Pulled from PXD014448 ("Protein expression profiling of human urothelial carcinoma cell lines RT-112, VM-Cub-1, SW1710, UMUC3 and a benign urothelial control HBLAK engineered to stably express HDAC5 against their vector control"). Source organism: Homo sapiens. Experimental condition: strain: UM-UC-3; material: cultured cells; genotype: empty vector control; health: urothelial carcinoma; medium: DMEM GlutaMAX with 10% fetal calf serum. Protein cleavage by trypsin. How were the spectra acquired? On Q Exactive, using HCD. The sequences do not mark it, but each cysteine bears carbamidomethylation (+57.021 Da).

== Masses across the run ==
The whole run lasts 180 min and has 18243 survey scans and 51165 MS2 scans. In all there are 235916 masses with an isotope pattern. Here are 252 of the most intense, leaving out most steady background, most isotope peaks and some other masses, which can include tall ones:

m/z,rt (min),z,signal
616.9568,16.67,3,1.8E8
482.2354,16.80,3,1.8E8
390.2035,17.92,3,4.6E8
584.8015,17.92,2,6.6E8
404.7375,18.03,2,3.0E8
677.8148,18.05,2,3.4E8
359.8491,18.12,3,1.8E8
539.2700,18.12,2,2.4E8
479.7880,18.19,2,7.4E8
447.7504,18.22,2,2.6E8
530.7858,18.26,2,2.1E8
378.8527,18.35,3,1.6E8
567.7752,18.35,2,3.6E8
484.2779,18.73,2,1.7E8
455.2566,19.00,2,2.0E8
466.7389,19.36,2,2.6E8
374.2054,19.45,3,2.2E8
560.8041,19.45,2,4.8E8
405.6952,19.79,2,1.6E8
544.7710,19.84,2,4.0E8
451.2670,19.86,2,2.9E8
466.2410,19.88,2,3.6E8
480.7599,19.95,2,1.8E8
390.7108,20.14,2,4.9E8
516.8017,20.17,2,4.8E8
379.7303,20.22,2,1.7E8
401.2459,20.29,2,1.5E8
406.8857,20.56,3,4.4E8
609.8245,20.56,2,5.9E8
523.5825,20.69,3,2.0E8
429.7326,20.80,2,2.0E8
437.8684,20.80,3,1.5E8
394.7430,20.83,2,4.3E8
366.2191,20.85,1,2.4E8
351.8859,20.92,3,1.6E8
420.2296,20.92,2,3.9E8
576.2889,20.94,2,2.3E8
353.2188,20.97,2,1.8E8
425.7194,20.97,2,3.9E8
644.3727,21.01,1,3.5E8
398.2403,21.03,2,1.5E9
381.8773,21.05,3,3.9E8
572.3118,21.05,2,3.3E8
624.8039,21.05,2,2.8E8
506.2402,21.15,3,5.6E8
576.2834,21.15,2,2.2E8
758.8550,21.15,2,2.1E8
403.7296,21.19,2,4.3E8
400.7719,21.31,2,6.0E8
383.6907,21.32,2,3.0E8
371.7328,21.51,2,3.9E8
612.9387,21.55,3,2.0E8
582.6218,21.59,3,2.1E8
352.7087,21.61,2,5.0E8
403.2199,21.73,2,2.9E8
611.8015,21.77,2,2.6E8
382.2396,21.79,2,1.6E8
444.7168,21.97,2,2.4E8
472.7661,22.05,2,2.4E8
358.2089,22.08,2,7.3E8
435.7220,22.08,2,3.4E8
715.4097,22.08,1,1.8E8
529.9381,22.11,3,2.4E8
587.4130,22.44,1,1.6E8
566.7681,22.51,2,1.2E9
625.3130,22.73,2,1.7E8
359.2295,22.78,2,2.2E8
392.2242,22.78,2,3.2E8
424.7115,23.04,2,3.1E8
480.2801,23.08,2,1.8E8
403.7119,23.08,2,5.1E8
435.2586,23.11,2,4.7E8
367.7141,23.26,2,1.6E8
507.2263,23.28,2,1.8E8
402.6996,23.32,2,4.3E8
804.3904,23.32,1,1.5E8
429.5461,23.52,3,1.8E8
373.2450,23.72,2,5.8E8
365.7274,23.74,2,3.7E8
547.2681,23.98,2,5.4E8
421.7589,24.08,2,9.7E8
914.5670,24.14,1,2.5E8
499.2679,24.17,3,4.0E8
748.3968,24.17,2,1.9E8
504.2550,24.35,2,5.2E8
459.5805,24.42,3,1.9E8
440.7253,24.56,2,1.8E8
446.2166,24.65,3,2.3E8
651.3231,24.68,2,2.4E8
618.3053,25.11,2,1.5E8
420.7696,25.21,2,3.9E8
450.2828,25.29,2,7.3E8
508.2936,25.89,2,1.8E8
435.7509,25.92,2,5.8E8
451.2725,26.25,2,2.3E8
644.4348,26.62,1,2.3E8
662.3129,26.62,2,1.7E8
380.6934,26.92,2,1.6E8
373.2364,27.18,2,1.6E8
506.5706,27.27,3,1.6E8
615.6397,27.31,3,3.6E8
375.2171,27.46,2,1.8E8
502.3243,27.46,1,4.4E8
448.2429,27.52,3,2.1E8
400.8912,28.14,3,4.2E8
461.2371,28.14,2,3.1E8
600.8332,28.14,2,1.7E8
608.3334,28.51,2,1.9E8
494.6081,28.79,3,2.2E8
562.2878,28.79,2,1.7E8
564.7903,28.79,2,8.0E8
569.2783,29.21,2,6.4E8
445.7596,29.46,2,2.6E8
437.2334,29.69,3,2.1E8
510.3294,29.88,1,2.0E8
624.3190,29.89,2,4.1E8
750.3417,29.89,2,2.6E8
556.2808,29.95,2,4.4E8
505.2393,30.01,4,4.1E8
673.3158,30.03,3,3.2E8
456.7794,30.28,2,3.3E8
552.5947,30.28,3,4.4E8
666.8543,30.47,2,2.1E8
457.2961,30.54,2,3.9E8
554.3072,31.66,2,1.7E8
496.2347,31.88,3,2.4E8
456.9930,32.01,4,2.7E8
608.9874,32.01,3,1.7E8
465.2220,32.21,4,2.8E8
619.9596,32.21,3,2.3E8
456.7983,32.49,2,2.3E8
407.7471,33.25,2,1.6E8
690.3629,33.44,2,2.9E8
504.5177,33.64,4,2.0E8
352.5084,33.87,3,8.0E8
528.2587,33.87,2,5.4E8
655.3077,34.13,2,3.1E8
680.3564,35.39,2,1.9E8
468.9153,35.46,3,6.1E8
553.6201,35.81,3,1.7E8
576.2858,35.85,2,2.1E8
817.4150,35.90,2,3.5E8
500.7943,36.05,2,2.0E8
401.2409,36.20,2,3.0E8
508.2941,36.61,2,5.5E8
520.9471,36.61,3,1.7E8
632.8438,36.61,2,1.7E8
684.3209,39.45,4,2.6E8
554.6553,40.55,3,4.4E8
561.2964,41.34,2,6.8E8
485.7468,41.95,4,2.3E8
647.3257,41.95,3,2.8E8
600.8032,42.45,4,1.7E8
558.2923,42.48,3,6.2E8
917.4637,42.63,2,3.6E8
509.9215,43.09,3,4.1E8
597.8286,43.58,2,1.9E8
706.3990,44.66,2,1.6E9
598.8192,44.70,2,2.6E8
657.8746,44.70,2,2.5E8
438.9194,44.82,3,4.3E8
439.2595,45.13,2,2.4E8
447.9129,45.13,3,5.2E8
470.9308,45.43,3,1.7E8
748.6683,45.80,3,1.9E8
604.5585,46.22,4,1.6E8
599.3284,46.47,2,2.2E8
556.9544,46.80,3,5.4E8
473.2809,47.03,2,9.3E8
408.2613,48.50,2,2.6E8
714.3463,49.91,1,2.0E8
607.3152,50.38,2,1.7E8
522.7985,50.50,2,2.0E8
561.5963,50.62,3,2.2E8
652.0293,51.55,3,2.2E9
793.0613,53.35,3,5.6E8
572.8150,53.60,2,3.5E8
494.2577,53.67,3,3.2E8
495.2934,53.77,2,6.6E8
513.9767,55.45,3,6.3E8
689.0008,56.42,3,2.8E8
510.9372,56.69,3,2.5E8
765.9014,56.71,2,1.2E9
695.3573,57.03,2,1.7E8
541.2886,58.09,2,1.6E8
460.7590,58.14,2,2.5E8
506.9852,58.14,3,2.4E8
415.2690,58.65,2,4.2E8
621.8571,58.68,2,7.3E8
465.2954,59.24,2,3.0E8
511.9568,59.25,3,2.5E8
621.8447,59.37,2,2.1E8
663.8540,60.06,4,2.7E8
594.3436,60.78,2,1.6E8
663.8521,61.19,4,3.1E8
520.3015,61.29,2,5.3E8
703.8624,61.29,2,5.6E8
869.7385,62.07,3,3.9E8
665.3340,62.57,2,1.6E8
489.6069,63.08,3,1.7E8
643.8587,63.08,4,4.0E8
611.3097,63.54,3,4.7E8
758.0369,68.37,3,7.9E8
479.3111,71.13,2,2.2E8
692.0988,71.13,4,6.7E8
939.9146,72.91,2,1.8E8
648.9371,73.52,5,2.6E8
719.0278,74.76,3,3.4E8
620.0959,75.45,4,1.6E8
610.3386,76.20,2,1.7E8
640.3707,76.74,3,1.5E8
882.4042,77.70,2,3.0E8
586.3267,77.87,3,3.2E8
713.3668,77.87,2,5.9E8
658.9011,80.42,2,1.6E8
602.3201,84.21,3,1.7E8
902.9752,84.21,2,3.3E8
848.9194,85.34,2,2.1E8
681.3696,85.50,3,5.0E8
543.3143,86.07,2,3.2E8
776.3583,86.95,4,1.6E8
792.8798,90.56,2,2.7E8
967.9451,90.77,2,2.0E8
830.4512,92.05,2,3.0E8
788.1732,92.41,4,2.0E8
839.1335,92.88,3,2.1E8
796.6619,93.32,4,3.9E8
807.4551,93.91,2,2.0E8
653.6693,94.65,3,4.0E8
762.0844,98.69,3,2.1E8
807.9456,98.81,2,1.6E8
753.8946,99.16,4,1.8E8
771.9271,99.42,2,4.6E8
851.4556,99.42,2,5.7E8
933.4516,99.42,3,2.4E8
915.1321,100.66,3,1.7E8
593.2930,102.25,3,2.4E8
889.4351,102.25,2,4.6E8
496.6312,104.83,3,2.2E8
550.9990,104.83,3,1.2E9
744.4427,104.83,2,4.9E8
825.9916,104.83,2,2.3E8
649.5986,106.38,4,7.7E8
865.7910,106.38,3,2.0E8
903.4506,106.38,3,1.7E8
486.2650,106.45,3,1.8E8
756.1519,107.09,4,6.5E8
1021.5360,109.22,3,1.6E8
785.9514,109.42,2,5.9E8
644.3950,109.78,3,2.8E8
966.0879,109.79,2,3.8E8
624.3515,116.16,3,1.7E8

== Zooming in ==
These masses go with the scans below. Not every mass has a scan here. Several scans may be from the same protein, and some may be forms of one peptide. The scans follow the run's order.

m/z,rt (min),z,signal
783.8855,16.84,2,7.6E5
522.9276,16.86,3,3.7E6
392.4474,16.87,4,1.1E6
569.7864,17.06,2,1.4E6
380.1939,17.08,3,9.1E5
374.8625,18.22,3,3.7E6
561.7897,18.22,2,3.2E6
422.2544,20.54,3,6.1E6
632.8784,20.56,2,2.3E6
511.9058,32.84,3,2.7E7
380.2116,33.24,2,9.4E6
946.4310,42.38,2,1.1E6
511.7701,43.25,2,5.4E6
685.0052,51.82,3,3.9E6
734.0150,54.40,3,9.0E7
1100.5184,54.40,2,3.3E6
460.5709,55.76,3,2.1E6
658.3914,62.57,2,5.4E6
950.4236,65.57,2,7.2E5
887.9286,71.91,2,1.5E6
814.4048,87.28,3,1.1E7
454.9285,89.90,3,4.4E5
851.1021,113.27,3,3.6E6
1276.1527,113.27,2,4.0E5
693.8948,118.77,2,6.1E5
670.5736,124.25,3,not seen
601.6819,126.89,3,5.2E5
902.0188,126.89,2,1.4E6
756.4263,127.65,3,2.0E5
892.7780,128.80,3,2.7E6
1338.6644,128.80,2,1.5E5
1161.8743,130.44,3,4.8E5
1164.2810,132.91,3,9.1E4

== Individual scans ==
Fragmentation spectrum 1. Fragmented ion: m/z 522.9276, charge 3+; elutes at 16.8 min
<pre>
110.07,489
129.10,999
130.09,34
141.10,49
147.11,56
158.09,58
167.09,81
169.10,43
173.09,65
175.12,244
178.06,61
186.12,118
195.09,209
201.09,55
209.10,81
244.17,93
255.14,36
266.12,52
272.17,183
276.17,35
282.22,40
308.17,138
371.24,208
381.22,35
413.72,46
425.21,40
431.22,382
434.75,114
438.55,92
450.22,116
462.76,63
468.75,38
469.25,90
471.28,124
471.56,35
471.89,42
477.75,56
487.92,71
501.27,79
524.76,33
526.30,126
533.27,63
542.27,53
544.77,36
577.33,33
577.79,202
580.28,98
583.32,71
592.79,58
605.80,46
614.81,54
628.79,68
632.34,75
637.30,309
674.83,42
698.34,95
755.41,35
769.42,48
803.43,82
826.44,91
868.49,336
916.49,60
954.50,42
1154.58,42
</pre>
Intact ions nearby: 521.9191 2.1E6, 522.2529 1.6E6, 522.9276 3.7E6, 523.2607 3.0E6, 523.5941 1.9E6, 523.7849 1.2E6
Marked peaks:
- 147.11: y1 +K
- 954.50: b8
- 477.75: b8++
- 542.27: b9++ +E
- 1154.58: b10 +A
- 577.79: b10++
- 130.09: y1-NH3
- 468.75: b8-H2O++
- 469.25: b8-NH3++
- 533.27: b9-H2O++
- 110.07: imm H
Proposed sequence: SQHIKSCIEAHEK, probability 85%; or something unlisted, probability 15%
Source protein: E3 ubiquitin-protein ligase makorin-1 (MKRN1, Q9UHC7)

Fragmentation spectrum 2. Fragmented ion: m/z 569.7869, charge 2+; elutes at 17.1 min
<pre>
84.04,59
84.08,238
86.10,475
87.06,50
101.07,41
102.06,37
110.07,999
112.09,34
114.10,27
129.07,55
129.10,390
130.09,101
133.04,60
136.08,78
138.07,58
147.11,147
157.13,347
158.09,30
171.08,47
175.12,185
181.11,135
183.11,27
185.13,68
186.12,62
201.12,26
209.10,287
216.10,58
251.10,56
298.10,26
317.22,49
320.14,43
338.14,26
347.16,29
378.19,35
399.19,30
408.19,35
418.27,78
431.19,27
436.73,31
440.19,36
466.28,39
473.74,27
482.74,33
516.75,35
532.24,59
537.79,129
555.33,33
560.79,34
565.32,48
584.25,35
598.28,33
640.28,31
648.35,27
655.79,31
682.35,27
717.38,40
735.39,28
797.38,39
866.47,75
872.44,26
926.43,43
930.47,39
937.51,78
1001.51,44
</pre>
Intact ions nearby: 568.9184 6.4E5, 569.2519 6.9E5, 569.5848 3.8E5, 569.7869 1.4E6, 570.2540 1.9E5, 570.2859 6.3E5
Marked peaks:
- 147.11: y1 +K
- 317.22: y3 +GL
- 418.27: y4 +T
- 930.47: y8
- 1001.51: y9 +A
- 209.10: b2 +HA
- 338.14: b3 +E
- 584.25: b5 +M[+15.9949]V
- 440.19: b8++ +HTG
- 129.10: y1-H2O
- 130.09: y1-NH3
- 866.47: y8-CH4SO
- 937.51: y9-CH4SO
- 320.14: b3-H2O
- 431.19: b8-H2O++
- 181.11: a2
- 537.79: p-CH4SO++
- 560.79: p-H2O++
- 84.04: imm E-H2O
- 84.08: imm K-NH3
- 86.10: imm L/I
- 102.06: imm E
- 110.07: imm H
Proposed sequence: HAEM[+15.9949]VHTGLK, probability 99%
Source protein: Adenylyl cyclase-associated protein 1 (CAP1, Q01518)

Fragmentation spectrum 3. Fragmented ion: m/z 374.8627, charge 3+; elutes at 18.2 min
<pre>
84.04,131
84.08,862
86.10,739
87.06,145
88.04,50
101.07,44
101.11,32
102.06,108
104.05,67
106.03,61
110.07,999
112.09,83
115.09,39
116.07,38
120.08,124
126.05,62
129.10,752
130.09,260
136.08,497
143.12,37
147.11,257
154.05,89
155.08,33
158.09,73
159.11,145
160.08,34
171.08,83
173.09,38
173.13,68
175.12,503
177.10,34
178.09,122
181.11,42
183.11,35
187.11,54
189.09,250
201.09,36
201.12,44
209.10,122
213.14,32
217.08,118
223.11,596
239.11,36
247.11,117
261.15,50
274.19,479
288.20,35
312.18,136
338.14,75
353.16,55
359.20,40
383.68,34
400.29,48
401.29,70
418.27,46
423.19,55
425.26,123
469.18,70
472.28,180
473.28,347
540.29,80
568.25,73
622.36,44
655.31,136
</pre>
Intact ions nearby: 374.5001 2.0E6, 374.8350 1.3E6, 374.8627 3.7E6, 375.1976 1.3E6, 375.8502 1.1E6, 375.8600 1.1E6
Relative to scan 2, the neutral mass is about 15.99 Da lighter. Recurring here: scan 2's b2, b3, y1 and y4. Shifted by that mass: that scan's b5 to 568.25.
Marked peaks:
- 147.11: y1 +K
- 159.11: y3++ +GL
- 418.27: y4 +T
- 209.10: b2 +HA
- 338.14: b3 +E
- 469.18: b4 +M
- 568.25: b5 +V
- 353.16: b6++ +H
- 129.10: y1-H2O
- 130.09: y1-NH3
- 201.12: y4-NH3++
- 423.19: b8-H2O++
- 181.11: a2
- 84.04: imm E-H2O
- 84.08: imm K-NH3
- 86.10: imm L/I
- 101.11: imm K
- 102.06: imm E
- 104.05: imm M
- 110.07: imm H
Proposed sequence: HAEMVHTGLK, probability 99%
Source protein: Adenylyl cyclase-associated protein 1 (CAP1, Q01518)

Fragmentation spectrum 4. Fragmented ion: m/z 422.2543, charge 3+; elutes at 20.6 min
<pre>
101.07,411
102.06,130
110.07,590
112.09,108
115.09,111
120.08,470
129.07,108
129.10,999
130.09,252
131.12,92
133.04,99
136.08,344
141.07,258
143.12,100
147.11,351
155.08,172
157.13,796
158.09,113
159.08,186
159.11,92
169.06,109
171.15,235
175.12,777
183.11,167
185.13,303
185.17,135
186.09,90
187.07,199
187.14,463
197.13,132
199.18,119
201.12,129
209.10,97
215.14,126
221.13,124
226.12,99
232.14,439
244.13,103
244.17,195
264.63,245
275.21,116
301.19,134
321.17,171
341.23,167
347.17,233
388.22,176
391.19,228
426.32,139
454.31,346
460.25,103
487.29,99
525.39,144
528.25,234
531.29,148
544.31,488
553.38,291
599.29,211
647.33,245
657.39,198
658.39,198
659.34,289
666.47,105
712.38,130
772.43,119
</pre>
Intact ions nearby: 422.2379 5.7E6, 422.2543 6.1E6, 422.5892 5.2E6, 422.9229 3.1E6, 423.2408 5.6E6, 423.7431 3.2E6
Marked peaks:
- 175.12: y1 +R
- 391.19: y3 +SE
- 528.25: y4 +H
- 264.63: y4++
- 599.29: y5 +A
- 712.38: y6 +L
- 341.23: b3 +RAL
- 454.31: b4 +I
- 553.38: b5 +V
- 666.47: b6 +L
- 158.09: y1-NH3
- 426.32: a4
- 525.39: a5
- 102.06: imm E
- 110.07: imm H
- 112.09: imm R-NH3
Proposed sequence: RALIVLAHSER, probability 99%
Source protein: NAD(P)H dehydrogenase [quinone] 1 (NQO1, P15559)

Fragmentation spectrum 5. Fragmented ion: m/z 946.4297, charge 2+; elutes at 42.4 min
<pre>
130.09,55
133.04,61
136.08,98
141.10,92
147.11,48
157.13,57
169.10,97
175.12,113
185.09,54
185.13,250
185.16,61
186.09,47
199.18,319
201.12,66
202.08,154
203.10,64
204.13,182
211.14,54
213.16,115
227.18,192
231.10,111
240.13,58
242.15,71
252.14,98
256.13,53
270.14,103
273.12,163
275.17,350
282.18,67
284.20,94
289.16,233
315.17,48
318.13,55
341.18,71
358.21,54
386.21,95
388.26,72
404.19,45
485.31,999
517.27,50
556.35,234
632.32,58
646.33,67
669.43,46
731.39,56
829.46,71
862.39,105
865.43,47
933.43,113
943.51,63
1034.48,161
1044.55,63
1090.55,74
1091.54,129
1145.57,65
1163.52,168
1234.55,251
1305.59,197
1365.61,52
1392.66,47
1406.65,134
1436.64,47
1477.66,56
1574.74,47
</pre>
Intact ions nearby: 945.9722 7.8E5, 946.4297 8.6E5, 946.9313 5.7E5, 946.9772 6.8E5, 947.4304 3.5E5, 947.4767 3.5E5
Marked peaks:
- 175.12: y1 +R
- 289.16: y2 +N
- 404.19: y3 +D
- 517.27: y4 +L
- 862.39: y7 +SEE
- 933.43: y8 +A
- 1034.48: y9 +T
- 1163.52: y10 +E
- 1234.55: y11 +A
- 1305.59: y12 +A
- 1406.65: y13 +T
- 1574.74: y15 +PA
- 231.10: b2 +TE
- 318.13: b3 +S
- 203.10: a2
- 252.14: internal-PAT-H2O
- 256.13: internal-SPA
- 270.14: internal-PAT
- 315.17: internal-ATAA
- 341.18: internal-PATA
Proposed sequence: TESPATAAETASEELDNR, probability 99%
Source protein: Structural maintenance of chromosomes protein 4 (SMC4, Q9NTJ3)

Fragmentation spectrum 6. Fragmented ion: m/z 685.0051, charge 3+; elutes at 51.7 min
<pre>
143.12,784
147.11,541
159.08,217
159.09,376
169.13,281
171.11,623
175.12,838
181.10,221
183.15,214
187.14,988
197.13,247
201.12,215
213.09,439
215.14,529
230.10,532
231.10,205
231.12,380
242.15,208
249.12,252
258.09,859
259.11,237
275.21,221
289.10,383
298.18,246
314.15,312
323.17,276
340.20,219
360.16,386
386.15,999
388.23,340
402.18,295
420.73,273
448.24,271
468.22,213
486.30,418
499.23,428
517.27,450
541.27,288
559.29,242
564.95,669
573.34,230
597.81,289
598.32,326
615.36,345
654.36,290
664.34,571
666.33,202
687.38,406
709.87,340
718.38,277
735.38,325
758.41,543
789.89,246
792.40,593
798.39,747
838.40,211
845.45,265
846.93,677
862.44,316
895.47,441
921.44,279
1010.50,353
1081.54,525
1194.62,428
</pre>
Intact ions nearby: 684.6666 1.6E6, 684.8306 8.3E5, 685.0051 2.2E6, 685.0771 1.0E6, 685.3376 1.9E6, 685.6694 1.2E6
Marked peaks:
- 175.12: y1 +R
- 664.34: y14++
- 314.15: b5
- 541.27: b8 +LGG
- 1010.50: b14
- 1081.54: b15 +A
- 709.87: b19-H2O++
Proposed sequence: GGAGALGGAGGVQGAAGRAAGGCPR, probability 90%
Source protein: Isoform 3 of Coiled-coil domain-containing protein 88B (CCDC88B, A6NC98-3)

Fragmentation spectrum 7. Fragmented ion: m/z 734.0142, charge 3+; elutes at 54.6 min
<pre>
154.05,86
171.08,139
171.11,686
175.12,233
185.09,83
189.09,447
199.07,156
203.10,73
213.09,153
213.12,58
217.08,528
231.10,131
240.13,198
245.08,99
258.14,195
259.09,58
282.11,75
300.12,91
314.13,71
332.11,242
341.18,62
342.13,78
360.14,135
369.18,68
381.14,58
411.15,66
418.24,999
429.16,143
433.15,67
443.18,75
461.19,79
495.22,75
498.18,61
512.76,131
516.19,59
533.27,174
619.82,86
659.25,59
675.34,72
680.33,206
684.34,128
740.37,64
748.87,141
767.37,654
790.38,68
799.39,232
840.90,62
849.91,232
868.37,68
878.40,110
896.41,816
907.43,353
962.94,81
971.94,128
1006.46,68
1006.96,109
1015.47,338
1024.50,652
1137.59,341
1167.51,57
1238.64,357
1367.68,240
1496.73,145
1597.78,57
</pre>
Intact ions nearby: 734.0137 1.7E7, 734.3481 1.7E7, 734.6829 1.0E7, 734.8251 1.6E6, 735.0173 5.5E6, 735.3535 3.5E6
Marked peaks:
- 175.12: y1 +R
- 418.24: y4 +GSV
- 533.27: y5 +D
- 680.33: y6 +F
- 767.37: y7 +S
- 896.41: y8 +E
- 1024.50: y9 +K
- 512.76: y9++
- 1137.59: y10 +L
- 1238.64: y11 +T
- 619.82: y11++
- 1367.68: y12 +E
- 684.34: y12++
- 1496.73: y13 +E
- 748.87: y13++
- 1597.78: y14 +T
- 799.39: y14++
- 849.91: y15++ +T
- 907.43: y16++ +D
- 971.94: y17++ +E
- 1015.47: y18++ +S
- 171.11: b2 +GL
- 258.14: b3 +S
- 878.40: y8-H2O
- 675.34: y12-H2O++
- 790.38: y14-H2O++
- 840.90: y15-H2O++
- 962.94: y17-H2O++
- 1006.46: y18-H2O++
- 240.13: b3-H2O
- 369.18: b4-H2O
- 185.09: internal-TT-H2O
- 189.09: internal-SE-CO
- 199.07: internal-SE-H2O
- 203.10: internal-TT
- 213.09: internal-TE-H2O
- 217.08: internal-SE
- 231.10: internal-TE
- 245.08: internal-ED
- 259.09: internal-EE
- 332.11: internal-SED
- 342.13: internal-TEE-H2O
- 360.14: internal-TEE
- 461.19: internal-TTEE
- 1006.96: y18-H2O++ M+1
Proposed sequence: GLSEDTTEETLKESFDGSVR, probability 99%
Source protein: Nucleolin (NCL, P19338)

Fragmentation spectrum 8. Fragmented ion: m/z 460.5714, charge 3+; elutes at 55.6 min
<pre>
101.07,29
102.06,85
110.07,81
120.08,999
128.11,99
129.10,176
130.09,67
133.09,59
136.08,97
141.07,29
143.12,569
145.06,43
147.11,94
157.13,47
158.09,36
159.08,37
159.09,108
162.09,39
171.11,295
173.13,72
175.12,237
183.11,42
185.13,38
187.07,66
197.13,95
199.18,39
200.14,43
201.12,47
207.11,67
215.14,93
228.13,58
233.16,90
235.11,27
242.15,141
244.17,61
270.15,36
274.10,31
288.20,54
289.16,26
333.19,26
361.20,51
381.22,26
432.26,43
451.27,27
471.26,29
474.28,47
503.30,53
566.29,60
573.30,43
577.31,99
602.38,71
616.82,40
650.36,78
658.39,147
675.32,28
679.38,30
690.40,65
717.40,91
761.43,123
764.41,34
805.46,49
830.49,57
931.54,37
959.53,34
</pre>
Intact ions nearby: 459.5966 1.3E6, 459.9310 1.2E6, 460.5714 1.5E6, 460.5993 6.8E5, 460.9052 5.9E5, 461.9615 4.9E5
Marked peaks:
- 175.12: y1 +R
- 361.20: y2 +W
- 474.28: y3 +L
- 602.38: y4 +K
- 717.40: y5 +D
- 830.49: y6 +L
- 959.53: y7 +E
- 573.30: y9++ +GE
- 616.82: y10++ +S
- 235.11: b2 +FS
- 158.09: y1-NH3
- 471.26: y7-H2O++
- 207.11: a2
- 274.10: internal-SGE
- 102.06: imm E
- 120.08: imm F
- 159.09: imm W
Proposed sequence: FSGEELDKLWR, probability 99%
Source protein: Alpha-2-macroglobulin receptor-associated protein (LRPAP1, P30533)

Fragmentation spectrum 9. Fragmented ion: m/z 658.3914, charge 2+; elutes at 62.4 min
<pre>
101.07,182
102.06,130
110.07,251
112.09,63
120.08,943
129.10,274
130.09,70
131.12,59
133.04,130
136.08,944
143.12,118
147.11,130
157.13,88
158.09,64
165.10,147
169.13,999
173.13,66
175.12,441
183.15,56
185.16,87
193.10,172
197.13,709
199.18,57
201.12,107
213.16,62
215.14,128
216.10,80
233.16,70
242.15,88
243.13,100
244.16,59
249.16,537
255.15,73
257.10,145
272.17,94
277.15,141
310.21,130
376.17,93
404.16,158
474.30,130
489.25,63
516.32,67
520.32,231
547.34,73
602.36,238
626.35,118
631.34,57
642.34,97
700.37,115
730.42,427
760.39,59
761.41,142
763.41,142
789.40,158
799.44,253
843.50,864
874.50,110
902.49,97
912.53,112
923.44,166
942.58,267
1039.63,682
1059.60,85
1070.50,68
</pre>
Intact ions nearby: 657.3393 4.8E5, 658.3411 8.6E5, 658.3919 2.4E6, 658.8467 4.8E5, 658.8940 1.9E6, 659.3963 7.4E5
Marked peaks:
- 175.12: y1 +R
- 474.30: y4 +SLV
- 602.36: y5 +Q
- 730.42: y6 +Q
- 843.50: y7 +L
- 942.58: y8 +V
- 1039.63: y9 +P
- 520.32: y9++
- 277.15: b2 +LY
- 158.09: y1-NH3
- 249.16: a2
- 310.21: internal-PVL
- 101.07: imm Q
- 112.09: imm R-NH3
- 136.08: imm Y
Proposed sequence: LYPVLQQSLVR, probability 99%
Source protein: Exosome complex component MTR3 (EXOSC6, Q5RKV6)

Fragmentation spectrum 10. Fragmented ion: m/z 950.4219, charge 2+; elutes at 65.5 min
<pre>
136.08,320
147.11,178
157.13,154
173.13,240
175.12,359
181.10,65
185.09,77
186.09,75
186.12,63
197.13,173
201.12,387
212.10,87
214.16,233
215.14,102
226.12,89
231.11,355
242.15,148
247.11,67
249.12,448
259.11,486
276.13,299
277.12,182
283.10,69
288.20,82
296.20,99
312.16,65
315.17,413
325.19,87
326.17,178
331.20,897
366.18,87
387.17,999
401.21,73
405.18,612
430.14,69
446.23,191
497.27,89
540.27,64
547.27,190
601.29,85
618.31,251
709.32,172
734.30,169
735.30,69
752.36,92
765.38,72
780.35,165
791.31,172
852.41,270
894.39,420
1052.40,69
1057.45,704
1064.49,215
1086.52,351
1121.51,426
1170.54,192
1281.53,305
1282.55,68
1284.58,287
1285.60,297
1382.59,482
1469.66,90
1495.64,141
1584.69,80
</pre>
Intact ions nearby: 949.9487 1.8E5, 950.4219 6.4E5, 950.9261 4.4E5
Marked peaks:
- 147.11: y1 +K
- 331.20: y3 +PS
- 446.23: y4 +D
- 547.27: y5 +T
- 618.31: y6 +A
- 765.38: y7 +F
- 852.41: y8 +S
- 1064.49: y10 +PD
- 1121.51: y11 +G
- 1281.53: y12 +C
- 1382.59: y13 +T
- 277.12: b2 +EF
- 405.18: b3 +Q
- 1282.55: b11
- 259.11: b2-H2O
- 387.17: b3-H2O
- 601.29: b5-H2O
- 249.12: a2
- 185.09: internal-PS
- 197.13: internal-IT-H2O
- 214.16: internal-QI-CO
- 215.14: internal-IT
- 242.15: internal-QI
- 276.13: internal-FQ
- 430.14: internal-CGPD
Proposed sequence: EFQITCGPDSFATDPSK, probability 99%
Source protein: Presequence protease, mitochondrial (PITRM1, Q5JRX3)

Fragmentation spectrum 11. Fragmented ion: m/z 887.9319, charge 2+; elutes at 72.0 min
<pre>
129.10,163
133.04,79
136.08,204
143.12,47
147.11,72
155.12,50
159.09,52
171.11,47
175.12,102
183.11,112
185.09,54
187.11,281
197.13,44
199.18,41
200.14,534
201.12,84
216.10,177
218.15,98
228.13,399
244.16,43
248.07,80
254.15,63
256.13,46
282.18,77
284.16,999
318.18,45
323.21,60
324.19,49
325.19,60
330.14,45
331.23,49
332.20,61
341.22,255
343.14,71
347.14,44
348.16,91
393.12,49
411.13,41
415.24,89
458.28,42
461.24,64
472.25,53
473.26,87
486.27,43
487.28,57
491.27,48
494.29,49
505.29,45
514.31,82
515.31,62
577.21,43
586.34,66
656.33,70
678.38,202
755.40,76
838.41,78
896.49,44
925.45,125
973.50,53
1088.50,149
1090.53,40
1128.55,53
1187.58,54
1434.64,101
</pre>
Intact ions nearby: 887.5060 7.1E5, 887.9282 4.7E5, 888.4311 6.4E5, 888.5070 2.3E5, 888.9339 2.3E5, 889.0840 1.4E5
Marked peaks:
- 147.11: y1 +K
- 218.15: y2 +A
- 331.23: y3 +I
- 494.29: y4 +Y
- 678.38: y6 +PS
- 838.41: y7 +C
- 925.45: y8 +S
- 1088.50: y9 +Y
- 1187.58: y10 +V
- 1434.64: y12 +SC
- 228.13: b2 +NL
- 341.22: b3 +L
- 129.10: y1-H2O
- 201.12: y2-NH3
- 323.21: b3-H2O
- 324.19: b3-NH3
- 200.14: a2
- 330.14: internal-PSY-H2O
- 347.14: internal-SCV
- 348.16: internal-PSY
- 393.12: internal-YSC-H2O
- 411.13: internal-YSC
- 461.24: internal-PSYI
- 133.04: imm C(cam)
- 136.08: imm Y
Proposed sequence: NLLSCVYSCPSYIAK, probability 99%
Source protein: HEAT repeat-containing protein 1 (HEATR1, Q9H583)

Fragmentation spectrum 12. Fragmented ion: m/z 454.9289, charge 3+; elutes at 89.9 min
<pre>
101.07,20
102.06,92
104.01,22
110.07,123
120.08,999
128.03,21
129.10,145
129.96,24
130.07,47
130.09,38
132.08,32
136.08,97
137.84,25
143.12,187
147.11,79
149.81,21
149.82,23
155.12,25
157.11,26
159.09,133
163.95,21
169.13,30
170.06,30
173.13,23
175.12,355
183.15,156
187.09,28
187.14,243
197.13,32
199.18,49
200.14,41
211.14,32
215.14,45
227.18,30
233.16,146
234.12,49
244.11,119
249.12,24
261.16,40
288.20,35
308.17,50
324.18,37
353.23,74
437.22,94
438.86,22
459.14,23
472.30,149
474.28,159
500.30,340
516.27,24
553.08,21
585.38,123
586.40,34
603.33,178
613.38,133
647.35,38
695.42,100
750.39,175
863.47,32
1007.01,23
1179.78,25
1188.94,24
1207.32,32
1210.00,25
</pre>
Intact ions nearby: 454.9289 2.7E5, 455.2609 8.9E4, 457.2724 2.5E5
Marked peaks:
- 175.12: y1 +R
- 288.20: y2 +L
- 474.28: y3 +W
- 750.39: y5 +FE
- 863.47: y6 +I
- 353.23: b3 +RPV
- 500.30: b4 +F
- 613.38: b5 +I
- 157.11: y1-H2O
- 472.30: a4
- 585.38: a5
- 169.13: internal-PV-CO
- 197.13: internal-PV
- 233.16: internal-FI-CO
- 261.16: internal-FI
- 102.06: imm E
- 120.08: imm F
- 159.09: imm W
Proposed sequence: RPVFIFEWLR, probability 99%
Source protein: HEAT repeat-containing protein 5B (HEATR5B, Q9P2D3)

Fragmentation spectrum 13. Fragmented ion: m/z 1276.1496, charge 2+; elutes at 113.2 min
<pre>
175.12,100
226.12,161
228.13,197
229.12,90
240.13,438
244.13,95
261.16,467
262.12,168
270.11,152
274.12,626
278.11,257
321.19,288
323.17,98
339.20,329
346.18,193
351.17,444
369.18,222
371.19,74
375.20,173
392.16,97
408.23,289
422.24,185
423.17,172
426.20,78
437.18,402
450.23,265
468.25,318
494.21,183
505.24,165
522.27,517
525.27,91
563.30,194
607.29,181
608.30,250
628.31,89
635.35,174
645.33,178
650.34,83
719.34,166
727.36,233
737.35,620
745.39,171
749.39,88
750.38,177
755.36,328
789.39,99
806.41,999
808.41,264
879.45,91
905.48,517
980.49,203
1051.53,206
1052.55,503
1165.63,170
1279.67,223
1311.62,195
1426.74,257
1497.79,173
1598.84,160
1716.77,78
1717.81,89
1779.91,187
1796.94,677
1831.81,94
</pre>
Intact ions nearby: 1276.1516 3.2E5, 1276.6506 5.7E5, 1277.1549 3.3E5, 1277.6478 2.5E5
Marked peaks:
- 261.16: y2 +NK
- 408.23: y3 +F
- 522.27: y4 +N
- 635.35: y5 +L
- 749.39: y6 +N
- 806.41: y7 +G
- 905.48: y8 +V
- 1052.55: y9 +F
- 1165.63: y10 +L
- 1279.67: y11 +N
- 1426.74: y12 +F
- 1497.79: y13 +A
- 1598.84: y14 +T
- 1796.94: y16 +PT
- 240.13: b2 +[-17.0265]-QK
- 339.20: b3 +V
- 468.25: b4 +E
- 525.27: b5 +G
- 755.36: b7 +TE
- 750.38: b14++
- 244.13: y2-NH3
- 505.24: y4-NH3
- 789.39: y7-NH3
- 1779.91: y16-NH3
- 321.19: b3-H2O
- 450.23: b4-H2O
- 608.30: b6-H2O
- 737.35: b7-H2O
- 727.36: a7
- 228.13: internal-NL
- 229.12: internal-VE
- 262.12: internal-FN
- 371.19: internal-PTTA
- 375.20: internal-FNL
Proposed sequence: [-17.0265]-QKVEGTEPTTAFNLFVGNLNFNK, probability 99%
Source protein: Nucleolin (NCL, P19338)

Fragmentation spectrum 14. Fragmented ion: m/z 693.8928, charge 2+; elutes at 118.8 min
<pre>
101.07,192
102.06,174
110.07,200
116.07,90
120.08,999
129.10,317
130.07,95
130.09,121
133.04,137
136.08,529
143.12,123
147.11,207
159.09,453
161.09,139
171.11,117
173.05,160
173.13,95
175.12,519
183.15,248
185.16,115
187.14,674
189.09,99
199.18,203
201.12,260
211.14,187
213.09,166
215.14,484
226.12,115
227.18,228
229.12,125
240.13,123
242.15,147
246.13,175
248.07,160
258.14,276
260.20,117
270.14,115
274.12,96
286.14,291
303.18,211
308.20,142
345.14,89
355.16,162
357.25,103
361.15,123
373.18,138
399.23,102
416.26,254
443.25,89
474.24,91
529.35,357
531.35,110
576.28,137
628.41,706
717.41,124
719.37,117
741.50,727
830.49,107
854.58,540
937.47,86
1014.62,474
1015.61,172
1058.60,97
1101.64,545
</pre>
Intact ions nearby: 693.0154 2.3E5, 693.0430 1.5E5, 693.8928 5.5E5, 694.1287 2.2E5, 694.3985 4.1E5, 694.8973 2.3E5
Marked peaks:
- 175.12: y1 +R
- 303.18: y2 +Q
- 416.26: y3 +L
- 529.35: y4 +L
- 628.41: y5 +V
- 741.50: y6 +I
- 854.58: y7 +L
- 1014.62: y8 +C
- 1101.64: y9 +S
- 173.05: b2 +DG
- 286.14: b3 +L
- 373.18: b4 +S
- 399.23: y3-NH3
- 355.16: b4-H2O
- 258.14: a3
- 361.15: internal-LSC
- 474.24: internal-LSCL
- 101.07: imm Q
- 133.04: imm C(cam)
Proposed sequence: DGLSCLIVLLQR, probability 99%
Source protein: HEAT repeat-containing protein 1 (HEATR1, Q9H583)

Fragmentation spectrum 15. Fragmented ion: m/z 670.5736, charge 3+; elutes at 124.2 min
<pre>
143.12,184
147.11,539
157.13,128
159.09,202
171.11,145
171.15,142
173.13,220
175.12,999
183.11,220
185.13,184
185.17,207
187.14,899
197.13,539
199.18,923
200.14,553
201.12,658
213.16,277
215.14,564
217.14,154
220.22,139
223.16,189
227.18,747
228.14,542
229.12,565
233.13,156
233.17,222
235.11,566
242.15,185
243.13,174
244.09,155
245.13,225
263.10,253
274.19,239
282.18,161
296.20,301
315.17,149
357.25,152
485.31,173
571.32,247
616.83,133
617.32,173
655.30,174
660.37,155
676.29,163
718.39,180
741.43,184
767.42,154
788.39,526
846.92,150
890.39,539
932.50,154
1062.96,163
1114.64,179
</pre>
Marked peaks: none made
Proposed sequence: no reliable match

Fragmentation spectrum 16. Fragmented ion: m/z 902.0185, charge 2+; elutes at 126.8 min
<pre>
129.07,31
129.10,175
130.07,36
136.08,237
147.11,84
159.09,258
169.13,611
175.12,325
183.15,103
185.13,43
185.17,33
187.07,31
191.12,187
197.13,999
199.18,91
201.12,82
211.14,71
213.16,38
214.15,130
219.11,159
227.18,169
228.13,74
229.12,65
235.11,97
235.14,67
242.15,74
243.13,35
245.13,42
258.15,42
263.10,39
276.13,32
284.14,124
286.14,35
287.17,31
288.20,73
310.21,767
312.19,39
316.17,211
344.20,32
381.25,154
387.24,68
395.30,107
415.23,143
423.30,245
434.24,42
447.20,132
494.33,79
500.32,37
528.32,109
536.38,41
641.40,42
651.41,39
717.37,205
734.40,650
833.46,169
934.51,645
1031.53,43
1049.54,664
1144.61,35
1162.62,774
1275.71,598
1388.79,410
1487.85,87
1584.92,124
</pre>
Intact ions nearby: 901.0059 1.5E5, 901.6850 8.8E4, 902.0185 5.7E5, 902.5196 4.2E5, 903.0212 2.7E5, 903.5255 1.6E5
Marked peaks:
- 175.12: y1 +R
- 288.20: y2 +L
- 734.40: y5 +PWY
- 833.46: y6 +V
- 934.51: y7 +T
- 1049.54: y8 +D
- 1162.62: y9 +L
- 1275.71: y10 +L
- 1388.79: y11 +L
- 1487.85: y12 +V
- 1584.92: y13 +P
- 219.11: b2 +AF
- 316.17: b3 +P
- 415.23: b4 +V
- 528.32: b5 +L
- 641.40: b6 +L
- 434.24: y3-NH3
- 717.37: y5-NH3
- 1031.53: y8-H2O
- 1144.61: y9-H2O
- 191.12: a2
- 387.24: a4
- 500.32: a5
- 169.13: internal-PV-CO
- 185.17: internal-VL-CO
- 197.13: internal-PV
- 199.18: internal-LL-CO
- 201.12: internal-TV
- 213.16: internal-VL
- 227.18: internal-LL
- 229.12: internal-LD
- 245.13: internal-FP
- 284.14: internal-PW
- 310.21: internal-PVL
- 344.20: internal-FPV
- 423.30: internal-PVLL
- 447.20: internal-PWY
- 536.38: internal-PVLLL
- 651.41: internal-PVLLLD
- 136.08: imm Y
- 159.09: imm W
Proposed sequence: AFPVLLLDTVPWYLR, probability 99%
Source protein: GPI-anchor transamidase component PIGT (PIGT, Q969N2)

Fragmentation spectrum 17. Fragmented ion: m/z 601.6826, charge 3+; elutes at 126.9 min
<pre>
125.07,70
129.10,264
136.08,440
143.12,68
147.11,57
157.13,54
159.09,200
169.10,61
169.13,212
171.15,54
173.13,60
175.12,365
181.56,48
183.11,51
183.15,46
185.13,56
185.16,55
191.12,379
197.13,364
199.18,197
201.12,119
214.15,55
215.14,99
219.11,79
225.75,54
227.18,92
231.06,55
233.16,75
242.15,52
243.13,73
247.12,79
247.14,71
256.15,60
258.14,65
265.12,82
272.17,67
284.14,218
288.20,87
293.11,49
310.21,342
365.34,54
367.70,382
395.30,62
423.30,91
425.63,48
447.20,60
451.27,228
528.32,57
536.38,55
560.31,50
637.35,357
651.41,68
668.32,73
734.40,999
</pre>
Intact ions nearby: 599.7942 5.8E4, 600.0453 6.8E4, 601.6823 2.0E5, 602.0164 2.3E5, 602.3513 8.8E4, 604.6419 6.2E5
Same neutral mass as scan 16, in a different charge state and at about the same time. Recurring here: scan 16's b2, b5, y1, y2 and y5.
Marked peaks:
- 175.12: y1 +R
- 288.20: y2 +L
- 451.27: y3 +Y
- 637.35: y4 +W
- 734.40: y5 +P
- 367.70: y5++
- 219.11: b2 +AF
- 528.32: b5 +PVL
- 191.12: a2
- 169.13: internal-PV-CO
- 173.13: internal-TV-CO
- 183.11: internal-TV-H2O
- 197.13: internal-PV
- 199.18: internal-LL-CO
- 201.12: internal-TV
- 227.18: internal-LL
- 256.15: internal-PW-CO
- 284.14: internal-PW
- 310.21: internal-PVL
- 423.30: internal-PVLL
- 447.20: internal-PWY
- 536.38: internal-PVLLL
- 651.41: internal-PVLLLD
- 136.08: imm Y
- 159.09: imm W
Proposed sequence: AFPVLLLDTVPWYLR, probability 99%
Source protein: GPI-anchor transamidase component PIGT (PIGT, Q969N2)

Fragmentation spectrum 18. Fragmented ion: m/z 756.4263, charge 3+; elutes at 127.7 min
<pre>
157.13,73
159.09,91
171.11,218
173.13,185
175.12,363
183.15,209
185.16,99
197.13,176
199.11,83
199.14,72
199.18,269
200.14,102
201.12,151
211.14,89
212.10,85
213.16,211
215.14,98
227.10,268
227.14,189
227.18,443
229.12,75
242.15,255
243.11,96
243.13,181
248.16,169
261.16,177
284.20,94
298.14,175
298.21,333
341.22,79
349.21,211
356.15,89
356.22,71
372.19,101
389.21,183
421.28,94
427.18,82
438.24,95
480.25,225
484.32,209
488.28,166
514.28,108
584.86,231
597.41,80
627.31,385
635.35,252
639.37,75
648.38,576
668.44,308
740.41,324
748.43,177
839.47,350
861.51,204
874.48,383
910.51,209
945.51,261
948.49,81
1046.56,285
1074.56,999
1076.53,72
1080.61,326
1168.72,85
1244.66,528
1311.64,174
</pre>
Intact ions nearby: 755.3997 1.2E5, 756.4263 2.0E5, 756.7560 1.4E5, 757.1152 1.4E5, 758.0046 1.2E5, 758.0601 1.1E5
Marked peaks:
- 248.16: y2 +TK
- 349.21: y3 +T
- 480.25: y4 +M
- 627.31: y5 +F
- 740.41: y6 +I
- 839.47: y7 +V
- 910.51: y8 +A
- 1080.61: y10 +GL
- 438.24: b4
- 648.38: b6 +PI
- 874.48: b8 +PE
- 945.51: b9 +A
- 1074.56: b10 +E
- 1244.66: b12 +IG
- 1046.56: a10
- 242.15: internal-GLA
- 284.20: internal-IGL
- 298.14: internal-PEA
- 427.18: internal-PEAE
Proposed sequence: [-17.0265]-QGLRPIPEAEIGLAVIFMTTK, probability 90%
Source protein: Nibrin (NBN, O60934)

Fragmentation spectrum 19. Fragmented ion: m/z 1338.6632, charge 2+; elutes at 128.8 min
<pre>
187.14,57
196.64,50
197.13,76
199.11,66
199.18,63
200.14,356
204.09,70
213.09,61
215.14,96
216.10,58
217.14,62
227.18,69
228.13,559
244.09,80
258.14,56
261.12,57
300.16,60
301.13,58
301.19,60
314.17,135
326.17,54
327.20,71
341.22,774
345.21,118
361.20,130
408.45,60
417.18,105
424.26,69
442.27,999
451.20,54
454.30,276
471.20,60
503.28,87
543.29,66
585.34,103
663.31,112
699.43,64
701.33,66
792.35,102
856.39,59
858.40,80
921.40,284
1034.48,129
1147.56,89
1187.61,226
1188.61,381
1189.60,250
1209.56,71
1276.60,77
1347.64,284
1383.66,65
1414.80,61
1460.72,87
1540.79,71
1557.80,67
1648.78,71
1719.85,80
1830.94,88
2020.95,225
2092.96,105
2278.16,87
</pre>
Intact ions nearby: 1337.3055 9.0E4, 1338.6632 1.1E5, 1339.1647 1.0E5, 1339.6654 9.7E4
Marked peaks:
- 503.28: y5
- 663.31: y6 +C
- 792.35: y7 +E
- 921.40: y8 +E
- 1034.48: y9 +I
- 1147.56: y10 +I
- 1276.60: y11 +E
- 1347.64: y12 +A
- 1460.72: y13 +I
- 1719.85: y16 +AST
- 2020.95: y19 +GDE
- 228.13: b2 +NI
- 341.22: b3 +L
- 454.30: b4 +I
- 585.34: b5 +M
- 258.14: y2-H2O
- 1383.66: b14-NH3
- 200.14: a2
- 187.14: internal-TI-CO
- 197.13: internal-TI-H2O
- 199.18: internal-IL-CO
- 215.14: internal-TI
- 227.18: internal-IL
- 244.09: internal-AGD
- 300.16: internal-GLE
- 314.17: internal-IAE
Proposed sequence: NILIMAGDEASTIAEIIEECGGLEK, probability 99%
Source protein: Importin subunit alpha-4 (KPNA3, O00505)

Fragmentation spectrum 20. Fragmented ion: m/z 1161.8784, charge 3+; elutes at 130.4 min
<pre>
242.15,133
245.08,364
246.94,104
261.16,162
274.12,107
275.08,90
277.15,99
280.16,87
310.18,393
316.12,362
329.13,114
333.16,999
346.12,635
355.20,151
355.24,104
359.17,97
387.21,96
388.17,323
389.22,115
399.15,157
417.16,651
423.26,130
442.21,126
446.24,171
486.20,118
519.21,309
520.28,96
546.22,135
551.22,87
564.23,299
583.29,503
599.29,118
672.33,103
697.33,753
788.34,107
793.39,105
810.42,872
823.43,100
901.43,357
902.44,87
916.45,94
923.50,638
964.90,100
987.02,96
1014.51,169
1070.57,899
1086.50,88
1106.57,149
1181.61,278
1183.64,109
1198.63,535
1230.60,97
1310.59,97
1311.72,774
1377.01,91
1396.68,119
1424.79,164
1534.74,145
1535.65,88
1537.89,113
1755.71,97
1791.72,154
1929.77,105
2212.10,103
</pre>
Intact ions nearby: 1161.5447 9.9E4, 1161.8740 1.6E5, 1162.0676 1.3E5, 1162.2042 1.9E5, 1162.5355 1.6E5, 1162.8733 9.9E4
Marked peaks:
- 310.18: y2 +YK
- 423.26: y3 +L
- 583.29: y4 +C
- 697.33: y5 +N
- 810.42: y6 +L
- 923.50: y7 +I
- 1070.57: y8 +F
- 1198.63: y9 +Q
- 1311.72: y10 +L
- 1424.79: y11 +L
- 1537.89: y12 +L
- 2212.10: y17
- 1106.57: y17++
- 346.12: b3 +TDE
- 417.16: b4 +A
- 564.23: b5 +F
- 793.39: y6-NH3
- 1181.61: y9-NH3
- 399.15: b4-H2O
- 546.22: b5-H2O
- 242.15: internal-LQ
- 245.08: internal-DE
- 261.16: internal-FI
- 274.12: internal-CL
- 275.08: internal-NC
- 277.15: internal-LY
- 355.20: internal-PEK
- 388.17: internal-LNC
- 389.22: internal-LQF
- 788.34: internal-PEKCCL
Proposed sequence: TDEAFFDSENDPEKCCLLLQFILNCLYK via the M+1 peak, probability 95%; or TDEAFFDSEN[+0.9840]DPEKCCLLLQFILNCLYK, probability 5%
Source protein: HEAT repeat-containing protein 1 (HEATR1, Q9H583)

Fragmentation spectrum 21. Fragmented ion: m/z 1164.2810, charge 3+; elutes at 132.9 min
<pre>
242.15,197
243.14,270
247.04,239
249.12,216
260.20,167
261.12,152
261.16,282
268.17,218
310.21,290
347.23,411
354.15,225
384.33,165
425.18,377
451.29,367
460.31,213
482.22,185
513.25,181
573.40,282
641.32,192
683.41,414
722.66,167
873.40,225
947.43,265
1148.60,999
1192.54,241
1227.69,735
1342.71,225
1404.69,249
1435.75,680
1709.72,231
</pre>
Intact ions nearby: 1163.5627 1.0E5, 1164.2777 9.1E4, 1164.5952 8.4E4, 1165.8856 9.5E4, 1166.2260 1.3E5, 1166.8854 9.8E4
Marked peaks:
- 347.23: y3 +LSK
- 460.31: y4 +L
- 573.40: y5 +L
- 1227.69: y11
- 261.16: b2 +FI
- 268.17: internal-PLG
- 310.21: internal-PVI
Proposed sequence: FIESLCPVIPILQGYADTEDPLGNCILLLSK via the M+2 peak, probability 60%; or something unlisted, probability 40%
Source protein: Rotatin (RTTN, Q86VV8), if the peptide is right

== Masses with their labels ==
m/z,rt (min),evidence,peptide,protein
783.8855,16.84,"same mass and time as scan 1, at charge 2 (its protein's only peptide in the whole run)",SQHIKSCIEAHEK,MKRN1 (rests on one peptide)
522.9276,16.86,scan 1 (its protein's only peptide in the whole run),SQHIKSCIEAHEK,MKRN1 (rests on one peptide)
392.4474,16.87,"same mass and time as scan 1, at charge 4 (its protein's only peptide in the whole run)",SQHIKSCIEAHEK,MKRN1 (rests on one peptide)
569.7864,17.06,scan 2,HAEM[+15.9949]VHTGLK,CAP1
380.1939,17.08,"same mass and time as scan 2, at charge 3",HAEM[+15.9949]VHTGLK,CAP1
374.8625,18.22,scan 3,HAEMVHTGLK,CAP1
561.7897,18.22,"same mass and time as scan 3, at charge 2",HAEMVHTGLK,CAP1
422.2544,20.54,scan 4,RALIVLAHSER,NQO1
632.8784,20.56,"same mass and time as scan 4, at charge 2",RALIVLAHSER,NQO1
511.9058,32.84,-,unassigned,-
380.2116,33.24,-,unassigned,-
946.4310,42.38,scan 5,TESPATAAETASEELDNR,SMC4
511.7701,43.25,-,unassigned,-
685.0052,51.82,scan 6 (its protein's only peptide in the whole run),GGAGALGGAGGVQGAAGRAAGGCPR,CCDC88B (rests on one peptide)
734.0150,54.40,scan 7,GLSEDTTEETLKESFDGSVR,NCL
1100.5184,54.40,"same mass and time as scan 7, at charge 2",GLSEDTTEETLKESFDGSVR,NCL
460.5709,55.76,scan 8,FSGEELDKLWR,LRPAP1
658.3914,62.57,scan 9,LYPVLQQSLVR,EXOSC6
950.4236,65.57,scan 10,EFQITCGPDSFATDPSK,PITRM1
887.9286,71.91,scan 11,NLLSCVYSCPSYIAK,HEATR1
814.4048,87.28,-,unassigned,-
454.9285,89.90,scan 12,RPVFIFEWLR,HEATR5B
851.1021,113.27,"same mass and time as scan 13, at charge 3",[-17.0265]-QKVEGTEPTTAFNLFVGNLNFNK,NCL
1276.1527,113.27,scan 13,[-17.0265]-QKVEGTEPTTAFNLFVGNLNFNK,NCL
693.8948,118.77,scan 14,DGLSCLIVLLQR,HEATR1
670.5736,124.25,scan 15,unassigned,-
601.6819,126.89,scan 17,AFPVLLLDTVPWYLR,PIGT
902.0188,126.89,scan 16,AFPVLLLDTVPWYLR,PIGT
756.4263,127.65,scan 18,[-17.0265]-QGLRPIPEAEIGLAVIFMTTK,NBN
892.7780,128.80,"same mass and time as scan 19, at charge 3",NILIMAGDEASTIAEIIEECGGLEK,KPNA3
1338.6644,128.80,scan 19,NILIMAGDEASTIAEIIEECGGLEK,KPNA3
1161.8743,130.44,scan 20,TDEAFFDSENDPEKCCLLLQFILNCLYK via the M+1 peak,HEATR1
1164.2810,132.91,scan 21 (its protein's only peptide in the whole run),FIESLCPVIPILQGYADTEDPLGNCILLLSK via the M+2 peak (uncertain),"RTTN, if the peptide is right (rests on one peptide)"

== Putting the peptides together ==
- Scans 7 and 13: 2 peptides of Nucleolin (NCL, P19338). These scans cover residues 296-318 and 578-597 of its 710 residues.
- Scans 11, 14 and 20: 3 peptides of HEAT repeat-containing protein 1 (HEATR1, Q9H583). These scans cover residues 299-310, 1002-1016 and 1974-2001 of its 2144 residues.